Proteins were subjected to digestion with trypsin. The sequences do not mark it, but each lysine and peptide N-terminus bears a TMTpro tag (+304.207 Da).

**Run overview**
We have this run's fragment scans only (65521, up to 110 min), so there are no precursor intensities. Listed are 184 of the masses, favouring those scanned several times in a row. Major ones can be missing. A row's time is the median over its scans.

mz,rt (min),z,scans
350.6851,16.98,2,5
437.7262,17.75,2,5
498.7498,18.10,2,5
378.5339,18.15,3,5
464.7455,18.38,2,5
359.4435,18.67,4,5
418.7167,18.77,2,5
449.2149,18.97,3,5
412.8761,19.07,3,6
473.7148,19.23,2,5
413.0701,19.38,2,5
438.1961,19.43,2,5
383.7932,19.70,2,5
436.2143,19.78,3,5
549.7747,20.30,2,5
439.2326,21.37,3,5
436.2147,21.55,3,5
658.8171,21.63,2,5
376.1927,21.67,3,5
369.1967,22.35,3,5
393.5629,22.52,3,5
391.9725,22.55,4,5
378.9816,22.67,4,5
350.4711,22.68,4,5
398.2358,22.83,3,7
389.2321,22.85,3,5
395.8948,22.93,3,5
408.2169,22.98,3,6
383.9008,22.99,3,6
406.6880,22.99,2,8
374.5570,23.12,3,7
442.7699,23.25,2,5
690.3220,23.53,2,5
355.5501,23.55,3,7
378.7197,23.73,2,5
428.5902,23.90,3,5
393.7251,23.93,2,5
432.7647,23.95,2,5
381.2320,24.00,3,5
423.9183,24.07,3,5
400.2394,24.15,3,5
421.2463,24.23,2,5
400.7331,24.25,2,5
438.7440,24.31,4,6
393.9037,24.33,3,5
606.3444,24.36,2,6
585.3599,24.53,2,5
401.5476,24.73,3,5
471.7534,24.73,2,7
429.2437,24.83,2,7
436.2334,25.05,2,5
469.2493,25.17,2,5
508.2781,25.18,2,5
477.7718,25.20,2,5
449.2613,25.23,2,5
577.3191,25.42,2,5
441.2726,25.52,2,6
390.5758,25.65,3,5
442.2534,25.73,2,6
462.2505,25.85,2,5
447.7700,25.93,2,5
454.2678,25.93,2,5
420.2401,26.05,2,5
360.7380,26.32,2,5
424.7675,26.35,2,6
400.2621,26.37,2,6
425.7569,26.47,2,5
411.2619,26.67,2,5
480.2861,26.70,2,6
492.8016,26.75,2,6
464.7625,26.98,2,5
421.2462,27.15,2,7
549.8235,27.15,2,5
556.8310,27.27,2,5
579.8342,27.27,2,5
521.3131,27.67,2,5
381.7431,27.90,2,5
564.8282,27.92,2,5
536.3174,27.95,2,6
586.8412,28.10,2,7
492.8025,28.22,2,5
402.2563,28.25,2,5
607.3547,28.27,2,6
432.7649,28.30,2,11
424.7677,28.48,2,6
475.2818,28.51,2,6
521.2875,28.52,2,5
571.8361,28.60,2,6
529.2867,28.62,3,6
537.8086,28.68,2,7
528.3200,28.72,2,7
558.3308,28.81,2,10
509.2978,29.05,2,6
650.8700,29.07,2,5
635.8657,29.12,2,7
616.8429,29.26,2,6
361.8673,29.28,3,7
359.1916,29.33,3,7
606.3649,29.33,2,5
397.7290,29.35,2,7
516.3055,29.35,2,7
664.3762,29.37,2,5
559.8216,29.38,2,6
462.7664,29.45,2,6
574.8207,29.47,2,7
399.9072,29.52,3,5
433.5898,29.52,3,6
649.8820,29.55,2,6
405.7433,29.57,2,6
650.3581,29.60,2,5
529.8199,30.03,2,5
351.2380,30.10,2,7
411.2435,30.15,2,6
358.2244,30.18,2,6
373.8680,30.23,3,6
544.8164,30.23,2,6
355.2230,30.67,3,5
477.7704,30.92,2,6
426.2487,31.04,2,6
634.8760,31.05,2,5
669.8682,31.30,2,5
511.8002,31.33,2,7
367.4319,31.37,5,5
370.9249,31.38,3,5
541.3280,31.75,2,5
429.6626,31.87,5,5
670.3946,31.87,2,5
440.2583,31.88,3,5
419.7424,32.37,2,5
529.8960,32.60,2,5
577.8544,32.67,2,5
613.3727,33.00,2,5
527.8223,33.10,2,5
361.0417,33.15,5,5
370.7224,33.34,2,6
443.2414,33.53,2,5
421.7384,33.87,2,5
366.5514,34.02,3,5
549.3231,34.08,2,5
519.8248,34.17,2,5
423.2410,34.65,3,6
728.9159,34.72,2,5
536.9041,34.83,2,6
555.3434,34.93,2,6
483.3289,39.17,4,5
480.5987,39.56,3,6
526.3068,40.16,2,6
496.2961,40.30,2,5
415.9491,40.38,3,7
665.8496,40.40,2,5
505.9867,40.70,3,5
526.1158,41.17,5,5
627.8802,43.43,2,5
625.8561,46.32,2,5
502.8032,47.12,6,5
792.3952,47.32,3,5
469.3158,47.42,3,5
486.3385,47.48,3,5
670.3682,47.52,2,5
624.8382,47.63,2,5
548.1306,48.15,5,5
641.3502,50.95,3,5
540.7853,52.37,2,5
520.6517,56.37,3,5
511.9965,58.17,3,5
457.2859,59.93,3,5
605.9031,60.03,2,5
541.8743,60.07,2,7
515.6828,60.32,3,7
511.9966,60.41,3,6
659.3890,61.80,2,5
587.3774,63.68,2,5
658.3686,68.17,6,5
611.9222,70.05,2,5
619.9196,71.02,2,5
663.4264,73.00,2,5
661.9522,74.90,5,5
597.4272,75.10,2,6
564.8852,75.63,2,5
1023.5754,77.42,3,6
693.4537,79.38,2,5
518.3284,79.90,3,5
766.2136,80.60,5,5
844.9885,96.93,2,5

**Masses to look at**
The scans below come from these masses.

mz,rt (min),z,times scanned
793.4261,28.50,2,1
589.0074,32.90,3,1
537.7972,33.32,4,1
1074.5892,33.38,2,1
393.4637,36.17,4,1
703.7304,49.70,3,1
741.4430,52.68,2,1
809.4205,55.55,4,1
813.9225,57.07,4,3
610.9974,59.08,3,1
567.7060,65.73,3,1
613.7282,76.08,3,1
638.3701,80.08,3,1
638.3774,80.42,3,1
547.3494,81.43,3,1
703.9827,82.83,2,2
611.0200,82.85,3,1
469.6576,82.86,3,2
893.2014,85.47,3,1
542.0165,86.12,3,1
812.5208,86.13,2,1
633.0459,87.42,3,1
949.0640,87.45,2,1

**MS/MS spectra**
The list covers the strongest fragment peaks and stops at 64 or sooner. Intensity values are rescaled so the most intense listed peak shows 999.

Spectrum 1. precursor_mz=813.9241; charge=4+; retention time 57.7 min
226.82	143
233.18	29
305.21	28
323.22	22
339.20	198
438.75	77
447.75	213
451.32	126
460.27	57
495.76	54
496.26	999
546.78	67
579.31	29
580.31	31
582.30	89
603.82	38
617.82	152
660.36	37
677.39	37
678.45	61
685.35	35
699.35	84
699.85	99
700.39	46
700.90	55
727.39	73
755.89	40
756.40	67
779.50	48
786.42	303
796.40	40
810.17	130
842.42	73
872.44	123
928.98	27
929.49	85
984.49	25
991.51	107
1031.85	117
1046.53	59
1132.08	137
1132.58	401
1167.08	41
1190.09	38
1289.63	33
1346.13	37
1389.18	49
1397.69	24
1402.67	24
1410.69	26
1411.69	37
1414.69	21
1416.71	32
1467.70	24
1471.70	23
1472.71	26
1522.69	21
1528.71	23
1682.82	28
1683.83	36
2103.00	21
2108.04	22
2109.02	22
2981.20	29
Assignments: y1 +K at 451.32, y4 +GGL at 678.45, y5 +T at 779.50, y10^2 at 700.39, y12^2 +GD at 786.42, b3 +RTD at 677.39, b3^2 at 339.20, b5^2 +AQ at 438.75, b6 +N[Deamidated] at 991.51, b6^2 at 496.26, b7^2 +T at 546.78, b8^2 +A at 582.30, b9^2 +A at 617.82, b10 +Y at 1397.69, b10^2 at 699.35, b11^2 +I at 755.89, b3-NH3 at 660.36, cleaved tag at 305.21, b10^2 isotope at 699.85, b11^2 isotope at 756.40
Potential peptides:
  RTDAQN[Deamidated]TAAYIGNGDRAETYTGGLK (98%)

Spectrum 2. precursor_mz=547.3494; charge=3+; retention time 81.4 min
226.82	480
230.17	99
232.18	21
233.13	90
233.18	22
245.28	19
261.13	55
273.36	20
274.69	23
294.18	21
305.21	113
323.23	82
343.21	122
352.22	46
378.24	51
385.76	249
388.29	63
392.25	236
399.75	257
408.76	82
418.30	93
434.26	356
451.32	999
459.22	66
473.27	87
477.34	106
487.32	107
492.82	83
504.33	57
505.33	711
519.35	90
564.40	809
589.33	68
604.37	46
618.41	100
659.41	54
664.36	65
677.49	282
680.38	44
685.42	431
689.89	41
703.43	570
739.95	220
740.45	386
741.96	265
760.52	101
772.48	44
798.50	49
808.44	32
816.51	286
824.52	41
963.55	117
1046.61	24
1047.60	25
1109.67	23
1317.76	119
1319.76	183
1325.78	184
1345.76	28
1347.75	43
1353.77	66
Assignments: y1 +K at 451.32, y2 +I at 564.40, y3 +I at 677.49, y4 +M[Oxidation] at 824.52, b1 +S at 392.25, b2 +I at 505.33, b4 +PT at 703.43, b5 +L at 816.51, b6 +M[Oxidation] at 963.55, y4-CH4SO at 760.52, b2-H2O at 487.32, b4-H2O at 685.42, b5-H2O at 798.50, a2 at 477.34, int LM[Oxidation]-CO at 233.13, int LM[Oxidation] at 261.13, int PTLM[Oxidation] at 459.22, cleaved tag at 305.21
Potential peptides:
  SIPTLM[Oxidation]IIK (99%)

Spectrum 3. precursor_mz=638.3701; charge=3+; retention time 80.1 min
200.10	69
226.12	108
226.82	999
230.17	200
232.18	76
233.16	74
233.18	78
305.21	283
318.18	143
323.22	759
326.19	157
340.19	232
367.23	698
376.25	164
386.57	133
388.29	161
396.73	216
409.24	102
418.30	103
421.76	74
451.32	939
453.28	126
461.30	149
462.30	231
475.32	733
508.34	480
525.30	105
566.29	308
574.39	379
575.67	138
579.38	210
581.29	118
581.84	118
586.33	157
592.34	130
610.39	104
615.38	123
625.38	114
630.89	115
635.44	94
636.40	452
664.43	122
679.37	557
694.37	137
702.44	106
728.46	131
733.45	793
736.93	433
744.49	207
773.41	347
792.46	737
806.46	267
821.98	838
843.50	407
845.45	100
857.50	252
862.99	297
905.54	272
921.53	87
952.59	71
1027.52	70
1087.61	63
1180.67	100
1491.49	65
Assignments: y1 +K at 451.32, y2 +G at 508.34, y3 +A at 579.38, y4 +G at 636.40, y5 +P at 733.45, y5^2 at 367.23, b2 +M[Oxidation]N at 566.29, b3 +L at 679.37, b4 +I at 792.46, b5 +L at 905.54, b8 +FGA at 1180.67, b3-CH4SO at 615.38, b4-CH4SO at 728.46, int GAP at 226.12, int LFG at 318.18, cleaved tag at 305.21
Potential peptides:
  M[Oxidation]NLILFGAPGAGK (90%)

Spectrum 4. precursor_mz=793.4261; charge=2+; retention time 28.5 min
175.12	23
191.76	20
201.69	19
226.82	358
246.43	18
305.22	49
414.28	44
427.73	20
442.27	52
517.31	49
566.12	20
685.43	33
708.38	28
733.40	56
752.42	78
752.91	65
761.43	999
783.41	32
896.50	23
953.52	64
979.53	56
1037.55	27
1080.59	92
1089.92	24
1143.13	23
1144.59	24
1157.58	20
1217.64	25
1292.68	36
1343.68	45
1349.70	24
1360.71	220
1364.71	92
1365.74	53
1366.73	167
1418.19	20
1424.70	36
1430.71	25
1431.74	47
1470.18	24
Assignments: y1 +R at 175.12, y4 +QIT at 517.31, y6 +HE at 783.41, y7 +I at 896.50, y9 +TM[Oxidation] at 1144.59, b1 +H at 442.27, y8-CH4SO at 979.53, y9-CH4SO at 1080.59, b8-H2O at 1292.68, a1 at 414.28, precursor-CH4SO^2 at 761.43, cleaved tag at 305.22
Potential peptides:
  HTM[Oxidation]IHEQITR (90%)

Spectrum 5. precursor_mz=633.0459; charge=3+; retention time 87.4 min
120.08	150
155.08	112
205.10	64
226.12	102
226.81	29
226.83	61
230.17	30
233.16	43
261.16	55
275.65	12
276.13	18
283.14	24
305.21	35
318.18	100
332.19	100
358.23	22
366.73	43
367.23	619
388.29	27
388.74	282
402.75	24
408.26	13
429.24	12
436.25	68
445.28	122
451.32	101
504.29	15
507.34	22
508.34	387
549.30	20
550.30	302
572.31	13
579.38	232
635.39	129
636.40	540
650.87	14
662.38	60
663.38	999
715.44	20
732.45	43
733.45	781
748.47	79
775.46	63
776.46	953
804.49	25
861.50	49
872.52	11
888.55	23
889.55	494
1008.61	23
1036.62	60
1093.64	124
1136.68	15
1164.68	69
Compared with scan 3, this peptide measures about 15.97 Da lighter. Recurring here: scan 3's y1, y2, y3, y4, y5 and y5^2. Shifted by that mass: scan 3's b5 to 889.55, b8 to 1164.68.
Assignments: y1 +K at 451.32, y2 +G at 508.34, y3 +A at 579.38, y4 +G at 636.40, y5 +P at 733.45, y5^2 at 367.23, y6 +A at 804.49, y6^2 at 402.75, y7 +G at 861.50, b1 +M at 436.25, b2 +N at 550.30, b3 +L at 663.38, b4 +I at 776.46, b5 +L at 889.55, b6 +F at 1036.62, b7 +G at 1093.64, b8 +A at 1164.68, b5-NH3 at 872.52, a1 at 408.26, a3 at 635.39, a4 at 748.47, a8 at 1136.68, int PG at 155.08, int FG at 205.10, int GAP at 226.12, int LF-CO at 233.16, int LF at 261.16, int FGA at 276.13, int GAPG at 283.14, int LFG at 318.18, immonium F at 120.08, cleaved tag at 305.21
Potential peptides:
  MNLILFGAPGAGK (99%)

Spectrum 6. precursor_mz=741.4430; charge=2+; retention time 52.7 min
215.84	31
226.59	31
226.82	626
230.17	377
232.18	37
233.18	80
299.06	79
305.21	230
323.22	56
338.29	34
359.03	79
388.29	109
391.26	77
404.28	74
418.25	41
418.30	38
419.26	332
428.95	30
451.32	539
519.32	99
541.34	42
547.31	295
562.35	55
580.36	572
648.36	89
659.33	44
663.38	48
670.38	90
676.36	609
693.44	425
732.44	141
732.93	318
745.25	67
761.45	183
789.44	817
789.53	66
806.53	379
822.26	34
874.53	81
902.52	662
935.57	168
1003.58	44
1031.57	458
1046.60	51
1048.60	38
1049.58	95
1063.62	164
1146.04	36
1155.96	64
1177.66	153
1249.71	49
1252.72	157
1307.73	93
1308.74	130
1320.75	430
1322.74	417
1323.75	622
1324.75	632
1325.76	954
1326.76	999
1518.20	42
Assignments: y1 +K at 451.32, y2 +E at 580.36, y3 +I at 693.44, y4 +L at 806.53, y5 +E at 935.57, y6 +Q at 1063.62, b1 +N at 419.26, b2 +Q at 547.31, b3 +E at 676.36, b4 +L at 789.44, b5 +I at 902.52, b6 +E at 1031.57, y2-H2O at 562.35, y6-NH3 at 1046.60, b3-NH3 at 659.33, a1 at 391.26, a2 at 519.32, a3 at 648.36, a4 at 761.45, a5 at 874.53, a6 at 1003.58, precursor-H2O^2 at 732.44, precursor-NH3^2 at 732.93, cleaved tag at 305.21
Potential peptides:
  NQELIEK (99%)

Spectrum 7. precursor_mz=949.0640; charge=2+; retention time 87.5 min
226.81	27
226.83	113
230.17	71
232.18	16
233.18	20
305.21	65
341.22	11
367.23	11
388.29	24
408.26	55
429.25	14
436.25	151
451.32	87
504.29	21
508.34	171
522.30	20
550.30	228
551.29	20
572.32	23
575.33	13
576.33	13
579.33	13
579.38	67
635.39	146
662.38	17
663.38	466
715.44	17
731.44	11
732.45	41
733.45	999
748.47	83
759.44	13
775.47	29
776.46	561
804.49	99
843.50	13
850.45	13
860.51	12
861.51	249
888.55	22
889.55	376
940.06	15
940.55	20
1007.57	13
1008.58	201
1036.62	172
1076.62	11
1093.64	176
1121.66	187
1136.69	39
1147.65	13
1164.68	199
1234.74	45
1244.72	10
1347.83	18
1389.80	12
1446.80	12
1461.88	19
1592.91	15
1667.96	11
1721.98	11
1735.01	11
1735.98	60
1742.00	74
Same neutral mass as scan 5, at another charge and at about the same time. Shared peaks include scan 5's b7, b8, y1, y2, y3, y5, y6 and y7.
Assignments: y1 +K at 451.32, y2 +G at 508.34, y3 +A at 579.38, y5 +PG at 733.45, y6 +A at 804.49, y7 +G at 861.51, y8 +F at 1008.58, y9 +L at 1121.66, y10 +I at 1234.74, y11 +L at 1347.83, y12 +N at 1461.88, y12^2 at 731.44, b1 +M at 436.25, b2 +N at 550.30, b3 +L at 663.38, b4 +I at 776.46, b5 +L at 889.55, b6 +F at 1036.62, b7 +G at 1093.64, b8 +A at 1164.68, b12 at 1446.80, b4-NH3 at 759.44, b7-NH3 at 1076.62, b8-NH3 at 1147.65, a1 at 408.26, a2 at 522.30, a3 at 635.39, a4 at 748.47, a8 at 1136.69, precursor-H2O^2 at 940.06, precursor-NH3^2 at 940.55, int NLI at 341.22, cleaved tag at 305.21
Potential peptides:
  MNLILFGAPGAGK (99%)

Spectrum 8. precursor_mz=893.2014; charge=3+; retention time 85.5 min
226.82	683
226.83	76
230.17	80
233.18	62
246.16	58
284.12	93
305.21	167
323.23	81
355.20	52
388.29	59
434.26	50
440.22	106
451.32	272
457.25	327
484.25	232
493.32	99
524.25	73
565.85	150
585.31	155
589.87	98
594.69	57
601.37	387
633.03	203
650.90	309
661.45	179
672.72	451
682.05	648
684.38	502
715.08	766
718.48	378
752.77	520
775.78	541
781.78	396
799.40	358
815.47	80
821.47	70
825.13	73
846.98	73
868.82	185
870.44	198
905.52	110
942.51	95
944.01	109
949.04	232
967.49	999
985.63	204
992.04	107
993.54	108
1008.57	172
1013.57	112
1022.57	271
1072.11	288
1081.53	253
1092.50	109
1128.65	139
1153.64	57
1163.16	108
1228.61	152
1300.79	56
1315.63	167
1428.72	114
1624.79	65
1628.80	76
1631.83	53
Assignments: y1 +K at 451.32, y3 +PL at 661.45, y4 +G at 718.48, y7 +PGI at 985.63, y7^2 at 493.32, b4^2 at 565.85, b5^2 +A at 601.37, b6 +V at 1300.79, b6^2 at 650.90, b10^2 at 846.98, cleaved tag at 305.21
Potential peptides:
  KYVMAVFTGSPGIGPLK (90%)

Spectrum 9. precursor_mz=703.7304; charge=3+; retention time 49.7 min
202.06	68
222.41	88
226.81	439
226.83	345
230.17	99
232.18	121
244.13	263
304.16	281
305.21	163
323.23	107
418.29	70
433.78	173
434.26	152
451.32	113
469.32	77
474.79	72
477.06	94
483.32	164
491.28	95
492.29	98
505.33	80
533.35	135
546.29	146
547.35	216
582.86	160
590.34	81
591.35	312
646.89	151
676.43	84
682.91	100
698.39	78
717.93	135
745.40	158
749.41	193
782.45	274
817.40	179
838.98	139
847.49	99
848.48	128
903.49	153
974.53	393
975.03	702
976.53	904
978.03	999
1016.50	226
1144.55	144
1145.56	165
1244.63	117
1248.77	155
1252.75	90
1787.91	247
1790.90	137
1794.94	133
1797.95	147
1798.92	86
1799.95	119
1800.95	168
Assignments: y2 +ER at 304.16, y4 +LE at 546.29, y7 +AAE at 817.40, y9 +AQ at 1016.50, y10 +Q at 1144.55, b1 +E at 434.26, b2^2 +K at 433.78, b3^2 +V at 483.32, b4^2 +Q at 547.35, b5^2 +A at 582.86, b6^2 +Q at 646.89, b8^2 +AA at 717.93, b9^2 +E at 782.45, b10^2 +L at 838.98, cleaved tag at 305.21, y10 isotope at 1145.56
Potential peptides:
  EKVQAQAAELEER (99%)

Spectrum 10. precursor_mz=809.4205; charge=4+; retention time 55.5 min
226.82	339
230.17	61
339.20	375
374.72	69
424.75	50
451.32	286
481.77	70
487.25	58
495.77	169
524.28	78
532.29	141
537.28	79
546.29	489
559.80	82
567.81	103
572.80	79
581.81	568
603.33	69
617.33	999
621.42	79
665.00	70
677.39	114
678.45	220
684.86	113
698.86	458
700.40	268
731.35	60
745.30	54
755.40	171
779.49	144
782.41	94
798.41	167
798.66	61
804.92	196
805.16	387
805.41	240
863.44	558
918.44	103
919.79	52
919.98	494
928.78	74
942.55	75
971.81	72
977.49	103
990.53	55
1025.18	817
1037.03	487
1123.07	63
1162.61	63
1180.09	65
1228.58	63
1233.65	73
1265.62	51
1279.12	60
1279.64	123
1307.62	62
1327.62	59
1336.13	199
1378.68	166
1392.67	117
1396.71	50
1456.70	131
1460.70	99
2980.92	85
Relative to scan 1, this peptide measures about 18.01 Da lighter. The peaks in common include that scan's b3, b3^2, y1, y4, y5 and y10^2.
Assignments: y1 +K at 451.32, y3 +GL at 621.42, y4 +G at 678.45, y5 +T at 779.49, y6 +Y at 942.55, y10^2 at 700.40, y14^2 at 863.44, y15^2 +I at 919.98, y17^2 +AY at 1037.03, y19^2 +TA at 1123.07, y20^2 +N at 1180.09, y22^2 +AQ at 1279.64, b3 +RTD at 677.39, b3^2 at 339.20, b4^2 +A at 374.72, b6 +QN at 990.53, b6^2 at 495.77, b7^2 +T at 546.29, b8 +A at 1162.61, b8^2 at 581.81, b9 +A at 1233.65, b9^2 at 617.33, b10 +Y at 1396.71, b10^2 at 698.86, b11^2 +I at 755.40, b15^2 at 918.44, b18^3 +RAE at 731.35, b20^2 +TY at 1228.58, b21^2 +T at 1279.12, b22^2 +G at 1307.62, b23^2 +G at 1336.13, b24^2 +L at 1392.67, b24^3 at 928.78, b6-NH3^2 at 487.25, b7-H2O^2 at 537.28, b8-H2O^2 at 572.80, b23-NH3^2 at 1327.62, precursor-H2O^4 at 804.92, precursor-NH3^4 at 805.16, precursor-NH3^4 isotope at 805.41
Potential peptides:
  RTDAQNTAAYIGN[Ammonia-loss]GDRAETYTGGLK (70%)

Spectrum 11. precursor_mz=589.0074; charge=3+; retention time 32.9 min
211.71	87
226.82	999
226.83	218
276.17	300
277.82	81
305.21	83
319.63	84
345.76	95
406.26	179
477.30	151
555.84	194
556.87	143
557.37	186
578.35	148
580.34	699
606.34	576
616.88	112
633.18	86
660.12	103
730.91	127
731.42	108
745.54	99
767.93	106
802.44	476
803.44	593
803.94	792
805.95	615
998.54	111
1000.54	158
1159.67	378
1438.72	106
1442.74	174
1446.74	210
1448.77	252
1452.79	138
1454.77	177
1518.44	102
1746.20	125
Assignments: y2 +TR at 276.17, y7 at 1159.67, y7^2 at 580.34, b1 +T at 406.26, b2 +A at 477.30, b3 +E at 606.34, b6^2 +PPK at 616.88, a3 at 578.35, cleaved tag at 305.21
Potential peptides:
  TAEPPKQETR (98%)

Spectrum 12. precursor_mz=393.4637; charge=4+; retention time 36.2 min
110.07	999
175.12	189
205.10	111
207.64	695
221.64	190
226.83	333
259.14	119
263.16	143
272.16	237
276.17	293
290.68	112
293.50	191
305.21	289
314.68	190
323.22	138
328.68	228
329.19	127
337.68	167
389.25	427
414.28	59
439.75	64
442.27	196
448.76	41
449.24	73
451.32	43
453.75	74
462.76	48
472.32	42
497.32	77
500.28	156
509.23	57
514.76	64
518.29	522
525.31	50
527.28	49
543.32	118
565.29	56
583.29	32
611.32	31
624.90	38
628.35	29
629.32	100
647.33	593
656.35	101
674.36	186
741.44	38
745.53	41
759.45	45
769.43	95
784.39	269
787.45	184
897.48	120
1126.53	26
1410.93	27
Assignments: y1 +R at 175.12, y2 +T at 276.17, y3 +I at 389.25, y4 +Q[Deamidated] at 518.29, y5 +E at 647.33, y6 +H at 784.39, y7 +I at 897.48, y7^2 at 449.24, y8^2 +M at 514.76, y9^2 +T at 565.29, b1 +H at 442.27, b1^2 at 221.64, b2 +T at 543.32, b2^2 at 272.16, b3 +M at 674.36, b3^2 at 337.68, b4 +I at 787.45, b5^2 +H at 462.76, b6^2 +E at 527.28, y2-NH3 at 259.14, y4-H2O at 500.28, y5-H2O at 629.32, b2-H2O at 525.31, b2-H2O^2 at 263.16, b3-H2O at 656.35, b3-H2O^2 at 328.68, b4-H2O at 769.43, b5-H2O^2 at 453.75, a1 at 414.28, a4 at 759.45, int IHEQ[Deamidated] at 509.23, immonium H at 110.07, cleaved tag at 305.21
Potential peptides:
  HTMIHEQ[Deamidated]ITR (99%)

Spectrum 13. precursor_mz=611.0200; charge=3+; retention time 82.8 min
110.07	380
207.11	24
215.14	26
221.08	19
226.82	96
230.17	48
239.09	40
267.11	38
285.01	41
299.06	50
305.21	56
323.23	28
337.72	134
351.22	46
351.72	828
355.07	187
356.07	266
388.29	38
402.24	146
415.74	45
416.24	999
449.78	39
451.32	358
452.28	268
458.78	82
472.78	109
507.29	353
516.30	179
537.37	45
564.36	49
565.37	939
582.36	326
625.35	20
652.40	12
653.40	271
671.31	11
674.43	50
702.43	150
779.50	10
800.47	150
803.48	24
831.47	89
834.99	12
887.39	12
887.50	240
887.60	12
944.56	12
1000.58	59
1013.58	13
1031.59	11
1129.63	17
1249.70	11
Assignments: y1 +K at 451.32, y2 +M at 582.36, y3 +A at 653.40, y4 +F at 800.47, y5 +S at 887.50, y6 +I at 1000.58, y7 +E at 1129.63, b1 +F at 452.28, b2 +L at 565.37, b3 +H at 702.43, b3^2 at 351.72, b4 +E at 831.47, b4^2 at 416.24, b5 +I at 944.56, b5^2 at 472.78, b6 +S at 1031.59, b6^2 at 516.30, b8^2 +FA at 625.35, b6-H2O at 1013.58, b6-H2O^2 at 507.29, a2 at 537.37, a3 at 674.43, a4 at 803.48, int HE at 267.11, immonium H at 110.07, cleaved tag at 305.21
Potential peptides:
  FLHEISFAMK (99%)

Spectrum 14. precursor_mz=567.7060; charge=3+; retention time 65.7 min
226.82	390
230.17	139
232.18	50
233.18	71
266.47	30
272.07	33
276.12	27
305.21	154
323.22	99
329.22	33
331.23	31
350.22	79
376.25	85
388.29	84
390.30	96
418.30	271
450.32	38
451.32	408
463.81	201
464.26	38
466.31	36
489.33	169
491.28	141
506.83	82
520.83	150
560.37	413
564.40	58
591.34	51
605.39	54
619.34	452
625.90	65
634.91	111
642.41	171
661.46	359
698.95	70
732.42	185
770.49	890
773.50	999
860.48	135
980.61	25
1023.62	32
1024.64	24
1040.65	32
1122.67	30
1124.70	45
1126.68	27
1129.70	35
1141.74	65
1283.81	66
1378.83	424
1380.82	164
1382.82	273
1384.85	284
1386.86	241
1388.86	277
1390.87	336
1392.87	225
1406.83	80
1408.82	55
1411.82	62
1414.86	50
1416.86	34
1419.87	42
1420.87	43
Assignments: y1 +K at 451.32, y2 +L at 564.40, y3 +P at 661.46, y3^2 at 331.23, y5^2 +RN at 466.31, y7 +PI at 1141.74, y9 +AA at 1283.81, y9^2 at 642.41, b1 +L at 418.30, b2 +A at 489.33, b3 +A at 560.37, b6^2 +PIR at 463.81, b7 +N at 1040.65, b7^2 at 520.83, b9^2 +PL at 625.90, a1 at 390.30, cleaved tag at 305.21
Potential peptides:
  LAAPIRNPLK (99%)

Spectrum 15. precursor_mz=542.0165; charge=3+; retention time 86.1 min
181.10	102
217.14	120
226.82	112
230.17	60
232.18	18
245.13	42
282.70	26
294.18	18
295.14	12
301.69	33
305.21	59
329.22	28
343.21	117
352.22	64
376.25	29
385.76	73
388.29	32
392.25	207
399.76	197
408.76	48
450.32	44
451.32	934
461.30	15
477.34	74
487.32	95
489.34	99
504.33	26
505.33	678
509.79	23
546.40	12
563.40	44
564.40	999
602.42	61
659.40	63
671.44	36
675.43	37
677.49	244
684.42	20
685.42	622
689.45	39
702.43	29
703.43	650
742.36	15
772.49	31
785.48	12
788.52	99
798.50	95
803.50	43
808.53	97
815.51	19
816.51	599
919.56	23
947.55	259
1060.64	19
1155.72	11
Relative to scan 2, this peptide measures about 16.00 Da lighter. The peaks in common include that scan's b1, b2, b4, b5, y1, y2 and y3. Moved by the same mass: that scan's b6 to 947.55, y4 to 808.53.
Assignments: y1 +K at 451.32, y2 +I at 564.40, y2^2 at 282.70, y3 +I at 677.49, y4 +M at 808.53, b1 +S at 392.25, b2 +I at 505.33, b4 +PT at 703.43, b5 +L at 816.51, b6 +M at 947.55, b7 +I at 1060.64, y2-H2O at 546.40, b2-H2O at 487.32, b4-H2O at 685.42, b5-H2O at 798.50, a2 at 477.34, a4 at 675.43, a5 at 788.52, a6 at 919.56, int LM-CO at 217.14, int LM at 245.13, cleaved tag at 305.21
Potential peptides:
  SIPTLMIIK (99%)

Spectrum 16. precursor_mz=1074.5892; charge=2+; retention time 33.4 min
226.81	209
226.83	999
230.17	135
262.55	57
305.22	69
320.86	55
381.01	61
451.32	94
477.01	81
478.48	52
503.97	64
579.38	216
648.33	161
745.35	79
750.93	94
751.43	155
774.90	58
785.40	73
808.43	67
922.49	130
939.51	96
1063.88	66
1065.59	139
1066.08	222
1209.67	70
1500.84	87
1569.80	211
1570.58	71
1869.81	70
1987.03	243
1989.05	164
Assignments: y1 +K at 451.32, y2 +Q at 579.38, y4 +GD at 751.43, y6 +ST at 939.51, y8 +KE at 1500.84, y8^2 at 750.93, y9^2 +D at 808.43, b3 +NND at 648.33, b5 +KE at 1209.67, b9 at 1569.80, b9^2 at 785.40, y6-NH3 at 922.49, precursor-H2O^2 at 1065.59, precursor-NH3^2 at 1066.08, cleaved tag at 305.22
Potential peptides:
  NNDKESTGDQK (99%)

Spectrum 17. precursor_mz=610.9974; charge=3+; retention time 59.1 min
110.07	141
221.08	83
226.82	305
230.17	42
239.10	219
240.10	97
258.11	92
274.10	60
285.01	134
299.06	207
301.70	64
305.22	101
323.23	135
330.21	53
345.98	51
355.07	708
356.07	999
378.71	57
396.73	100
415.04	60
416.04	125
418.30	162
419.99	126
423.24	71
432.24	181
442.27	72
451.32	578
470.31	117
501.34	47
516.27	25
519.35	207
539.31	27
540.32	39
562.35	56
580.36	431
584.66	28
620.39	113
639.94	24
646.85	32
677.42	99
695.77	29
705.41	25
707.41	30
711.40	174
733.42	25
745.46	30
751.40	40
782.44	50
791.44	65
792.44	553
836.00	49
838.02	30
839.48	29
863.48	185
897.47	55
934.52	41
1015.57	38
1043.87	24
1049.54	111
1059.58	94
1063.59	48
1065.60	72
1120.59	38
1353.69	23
Assignments: y1 +K at 451.32, y2 +E at 580.36, y3 +M at 711.40, y4 +A at 782.44, y5 +D at 897.47, b1 +L at 418.30, b2 +T at 519.35, b3 +T at 620.39, b4 +G at 677.42, b5 +D at 792.44, b6 +A at 863.48, b7 +A at 934.52, b8 +D at 1049.54, b9 +A at 1120.59, y2-H2O at 562.35, b2-H2O at 501.34, int DAA at 258.11, int TGD at 274.10, cleaved tag at 305.22
Potential peptides:
  LTTGDAADAMEK (99%)

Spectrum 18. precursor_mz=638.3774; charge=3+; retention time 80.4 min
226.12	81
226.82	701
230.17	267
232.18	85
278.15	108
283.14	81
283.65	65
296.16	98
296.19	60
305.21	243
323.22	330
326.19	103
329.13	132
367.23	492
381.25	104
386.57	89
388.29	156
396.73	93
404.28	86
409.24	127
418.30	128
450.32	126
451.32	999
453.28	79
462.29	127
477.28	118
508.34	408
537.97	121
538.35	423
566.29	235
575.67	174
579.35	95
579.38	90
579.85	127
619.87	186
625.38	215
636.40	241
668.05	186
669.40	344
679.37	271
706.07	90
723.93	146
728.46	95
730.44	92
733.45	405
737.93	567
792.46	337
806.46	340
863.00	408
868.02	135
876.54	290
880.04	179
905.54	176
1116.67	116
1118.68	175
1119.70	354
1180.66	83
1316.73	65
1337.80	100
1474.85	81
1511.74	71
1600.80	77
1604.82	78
The same precursor as scan 3 and at about the same time. The peaks in common include that scan's b5, b8, y1, y2, y3, y4, y5 and y5^2.
Assignments: y1 +K at 451.32, y2 +G at 508.34, y3 +A at 579.38, y4 +G at 636.40, y5 +P at 733.45, y5^2 at 367.23, b2 +M[Oxidation]N at 566.29, b3 +L at 679.37, b4 +I at 792.46, b5 +L at 905.54, b8 +FGA at 1180.66, b4-CH4SO at 728.46, b8-CH4SO at 1116.67, b10-H2O at 1316.73, int GAP at 226.12, cleaved tag at 305.21
Potential peptides:
  M[Oxidation]NLILFGAPGAGK (99%)

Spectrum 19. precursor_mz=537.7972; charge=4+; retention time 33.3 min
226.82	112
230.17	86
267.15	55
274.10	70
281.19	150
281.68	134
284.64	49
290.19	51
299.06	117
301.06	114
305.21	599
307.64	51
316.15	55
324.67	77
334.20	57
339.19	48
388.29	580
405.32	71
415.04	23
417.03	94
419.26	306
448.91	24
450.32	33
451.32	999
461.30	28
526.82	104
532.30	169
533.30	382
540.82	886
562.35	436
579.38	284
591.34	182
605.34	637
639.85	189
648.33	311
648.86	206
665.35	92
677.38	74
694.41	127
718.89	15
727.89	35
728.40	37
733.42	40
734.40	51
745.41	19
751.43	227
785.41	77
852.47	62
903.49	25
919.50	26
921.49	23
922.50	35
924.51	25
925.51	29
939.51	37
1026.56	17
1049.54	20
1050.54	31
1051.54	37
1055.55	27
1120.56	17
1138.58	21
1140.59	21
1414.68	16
Same neutral mass as scan 16, in a different charge state and at about the same time. The peaks in common include that scan's b3, b9^2, y1, y2, y4 and y6.
Assignments: y1 +K at 451.32, y2 +Q at 579.38, y2^2 at 290.19, y3 +D at 694.41, y4 +G at 751.43, y5 +T at 852.47, y6 +S at 939.51, b1 +N at 419.26, b2 +N at 533.30, b3 +D at 648.33, b4^2 +K at 540.82, b5^2 +E at 605.34, b6^2 +S at 648.86, b8^2 +TG at 727.89, b9^2 +D at 785.41, y2-NH3 at 562.35, y2-NH3^2 at 281.68, y3-NH3 at 677.38, y3-NH3^2 at 339.19, y4-H2O at 733.42, y4-NH3 at 734.40, y6-H2O at 921.49, y7-H2O at 1050.54, b4-NH3^2 at 532.30, b6-H2O^2 at 639.85, b8-H2O^2 at 718.89, int TGD at 274.10, cleaved tag at 305.21, b8^2 isotope at 728.40, y7-H2O isotope at 1051.54
Potential peptides:
  NNDKESTGDQK (99%)

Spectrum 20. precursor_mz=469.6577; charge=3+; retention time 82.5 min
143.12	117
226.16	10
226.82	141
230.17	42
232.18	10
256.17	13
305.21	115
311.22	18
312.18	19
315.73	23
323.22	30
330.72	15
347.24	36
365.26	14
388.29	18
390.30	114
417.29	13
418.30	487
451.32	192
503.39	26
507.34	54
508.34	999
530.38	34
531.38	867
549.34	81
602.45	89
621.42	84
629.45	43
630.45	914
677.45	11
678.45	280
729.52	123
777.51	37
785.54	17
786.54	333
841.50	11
Assignments: y1 +K at 451.32, y1^2 at 226.16, y2 +G at 508.34, y3 +L at 621.42, y3^2 at 311.22, y4 +G at 678.45, y5 +V at 777.51, b1 +I at 418.30, b2 +L at 531.38, b3 +V at 630.45, b4 +V at 729.52, b5 +G at 786.54, a1 at 390.30, a2 at 503.39, a3 at 602.45, int VVG at 256.17, cleaved tag at 305.21
Potential peptides:
  ILVVGLGK (99%)

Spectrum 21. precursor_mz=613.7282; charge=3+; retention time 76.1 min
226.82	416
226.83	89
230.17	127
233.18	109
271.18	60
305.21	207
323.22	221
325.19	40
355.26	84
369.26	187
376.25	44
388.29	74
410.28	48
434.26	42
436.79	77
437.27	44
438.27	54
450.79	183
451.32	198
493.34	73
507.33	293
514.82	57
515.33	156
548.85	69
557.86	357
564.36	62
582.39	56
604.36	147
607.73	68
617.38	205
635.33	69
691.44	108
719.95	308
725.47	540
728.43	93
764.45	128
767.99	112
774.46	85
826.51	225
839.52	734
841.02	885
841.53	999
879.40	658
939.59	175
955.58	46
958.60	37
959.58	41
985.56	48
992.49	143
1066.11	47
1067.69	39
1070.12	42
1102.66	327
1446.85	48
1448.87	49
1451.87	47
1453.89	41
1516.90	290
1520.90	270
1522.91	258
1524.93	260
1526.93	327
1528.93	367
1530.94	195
Assignments: y5 at 515.33, y7 +PI at 725.47, y8 +T at 826.51, y9 +L at 939.59, y10 +Y at 1102.66, b1^2 +K at 369.26, b2^2 +Y at 450.79, b3^2 +L at 507.33, b4^2 +T at 557.86, b7^2 +PIG at 691.44, b8^2 +G at 719.95, y2-NH3 at 271.18, b4-H2O^2 at 548.85, precursor-H2O^3 at 607.73, int PIGG at 325.19, int PIGGL at 438.27, cleaved tag at 305.21
Potential peptides:
  KYLTPIGGLIR (99%)

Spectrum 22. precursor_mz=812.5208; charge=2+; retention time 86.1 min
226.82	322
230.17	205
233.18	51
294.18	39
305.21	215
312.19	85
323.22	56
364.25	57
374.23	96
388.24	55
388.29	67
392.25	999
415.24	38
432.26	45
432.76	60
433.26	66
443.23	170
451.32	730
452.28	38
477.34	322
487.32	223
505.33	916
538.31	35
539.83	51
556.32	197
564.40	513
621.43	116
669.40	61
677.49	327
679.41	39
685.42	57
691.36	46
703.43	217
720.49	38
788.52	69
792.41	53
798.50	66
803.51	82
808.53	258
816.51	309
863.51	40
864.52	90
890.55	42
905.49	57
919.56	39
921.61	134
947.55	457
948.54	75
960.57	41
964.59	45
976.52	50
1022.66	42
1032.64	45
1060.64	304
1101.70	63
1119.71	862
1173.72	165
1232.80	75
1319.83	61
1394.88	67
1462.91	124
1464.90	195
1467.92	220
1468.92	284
The same neutral mass as scan 15, in a different charge state and at about the same time. Shared peaks include that scan's b4, b5, b6, b7, y1, y2, y3 and y4.
Assignments: y1 +K at 451.32, y2 +I at 564.40, y3 +I at 677.49, y4 +M at 808.53, y5 +L at 921.61, y6 +T at 1022.66, y7 +P at 1119.71, y8 +I at 1232.80, b1 +S at 392.25, b2 +I at 505.33, b4 +PT at 703.43, b5 +L at 816.51, b6 +M at 947.55, b7 +I at 1060.64, b8 +I at 1173.72, y7-H2O at 1101.70, b2-H2O at 487.32, b4-H2O at 685.42, b5-H2O at 798.50, a1 at 364.25, a2 at 477.34, a5 at 788.52, a6 at 919.56, a7 at 1032.64, precursor-H2O^2 at 803.51, int IPT-H2O at 294.18, int IPT at 312.19, int PTLM at 443.23, int PTLMI at 556.32, int PTLMII at 669.40, cleaved tag at 305.21
Potential peptides:
  SIPTLMIIK (99%)

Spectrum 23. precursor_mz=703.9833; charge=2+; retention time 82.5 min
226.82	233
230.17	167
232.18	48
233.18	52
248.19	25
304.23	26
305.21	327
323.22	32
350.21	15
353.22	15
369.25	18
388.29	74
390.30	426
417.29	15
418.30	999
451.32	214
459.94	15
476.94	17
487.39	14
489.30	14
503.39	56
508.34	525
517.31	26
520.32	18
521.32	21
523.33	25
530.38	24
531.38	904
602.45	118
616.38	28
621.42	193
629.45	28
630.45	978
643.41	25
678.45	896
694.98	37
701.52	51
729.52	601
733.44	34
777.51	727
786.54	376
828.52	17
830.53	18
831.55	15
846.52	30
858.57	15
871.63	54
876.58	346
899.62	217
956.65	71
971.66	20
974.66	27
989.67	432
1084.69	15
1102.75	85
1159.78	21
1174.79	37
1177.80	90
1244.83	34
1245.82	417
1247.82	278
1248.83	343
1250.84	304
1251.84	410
The same neutral mass as scan 20, at another charge and at about the same time. The peaks in common include scan 20's b3, b4, b5, y1, y2, y3, y4 and y5.
Assignments: y1 +K at 451.32, y2 +G at 508.34, y3 +L at 621.42, y4 +G at 678.45, y5 +V at 777.51, y6 +V at 876.58, y7 +L at 989.67, b1 +I at 418.30, b2 +L at 531.38, b3 +V at 630.45, b4 +V at 729.52, b5 +G at 786.54, b6 +L at 899.62, b7 +G at 956.65, a1 at 390.30, a2 at 503.39, a3 at 602.45, a4 at 701.52, a6 at 871.63, precursor-H2O^2 at 694.98, int LVVG at 369.25, cleaved tag at 305.21
Potential peptides:
  ILVVGLGK (99%)

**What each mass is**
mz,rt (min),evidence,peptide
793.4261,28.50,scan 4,HTM[Oxidation]IHEQITR
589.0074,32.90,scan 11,TAEPPKQETR
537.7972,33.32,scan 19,NNDKESTGDQK
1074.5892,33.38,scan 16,NNDKESTGDQK
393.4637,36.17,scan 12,HTMIHEQ[Deamidated]ITR
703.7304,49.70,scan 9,EKVQAQAAELEER
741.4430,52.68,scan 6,NQELIEK
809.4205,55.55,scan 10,RTDAQNTAAYIGN[Ammonia-loss]GDRAETYTGGLK (uncertain)
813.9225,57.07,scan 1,RTDAQN[Deamidated]TAAYIGNGDRAETYTGGLK
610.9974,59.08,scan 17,LTTGDAADAMEK
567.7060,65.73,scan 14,LAAPIRNPLK
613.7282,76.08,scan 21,KYLTPIGGLIR
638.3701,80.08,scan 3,M[Oxidation]NLILFGAPGAGK
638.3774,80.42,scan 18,M[Oxidation]NLILFGAPGAGK
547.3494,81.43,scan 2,SIPTLM[Oxidation]IIK
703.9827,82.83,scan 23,ILVVGLGK
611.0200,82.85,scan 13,FLHEISFAMK
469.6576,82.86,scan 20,ILVVGLGK
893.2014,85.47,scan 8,KYVMAVFTGSPGIGPLK
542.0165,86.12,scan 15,SIPTLMIIK
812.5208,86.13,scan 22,SIPTLMIIK
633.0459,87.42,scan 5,MNLILFGAPGAGK
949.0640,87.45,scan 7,MNLILFGAPGAGK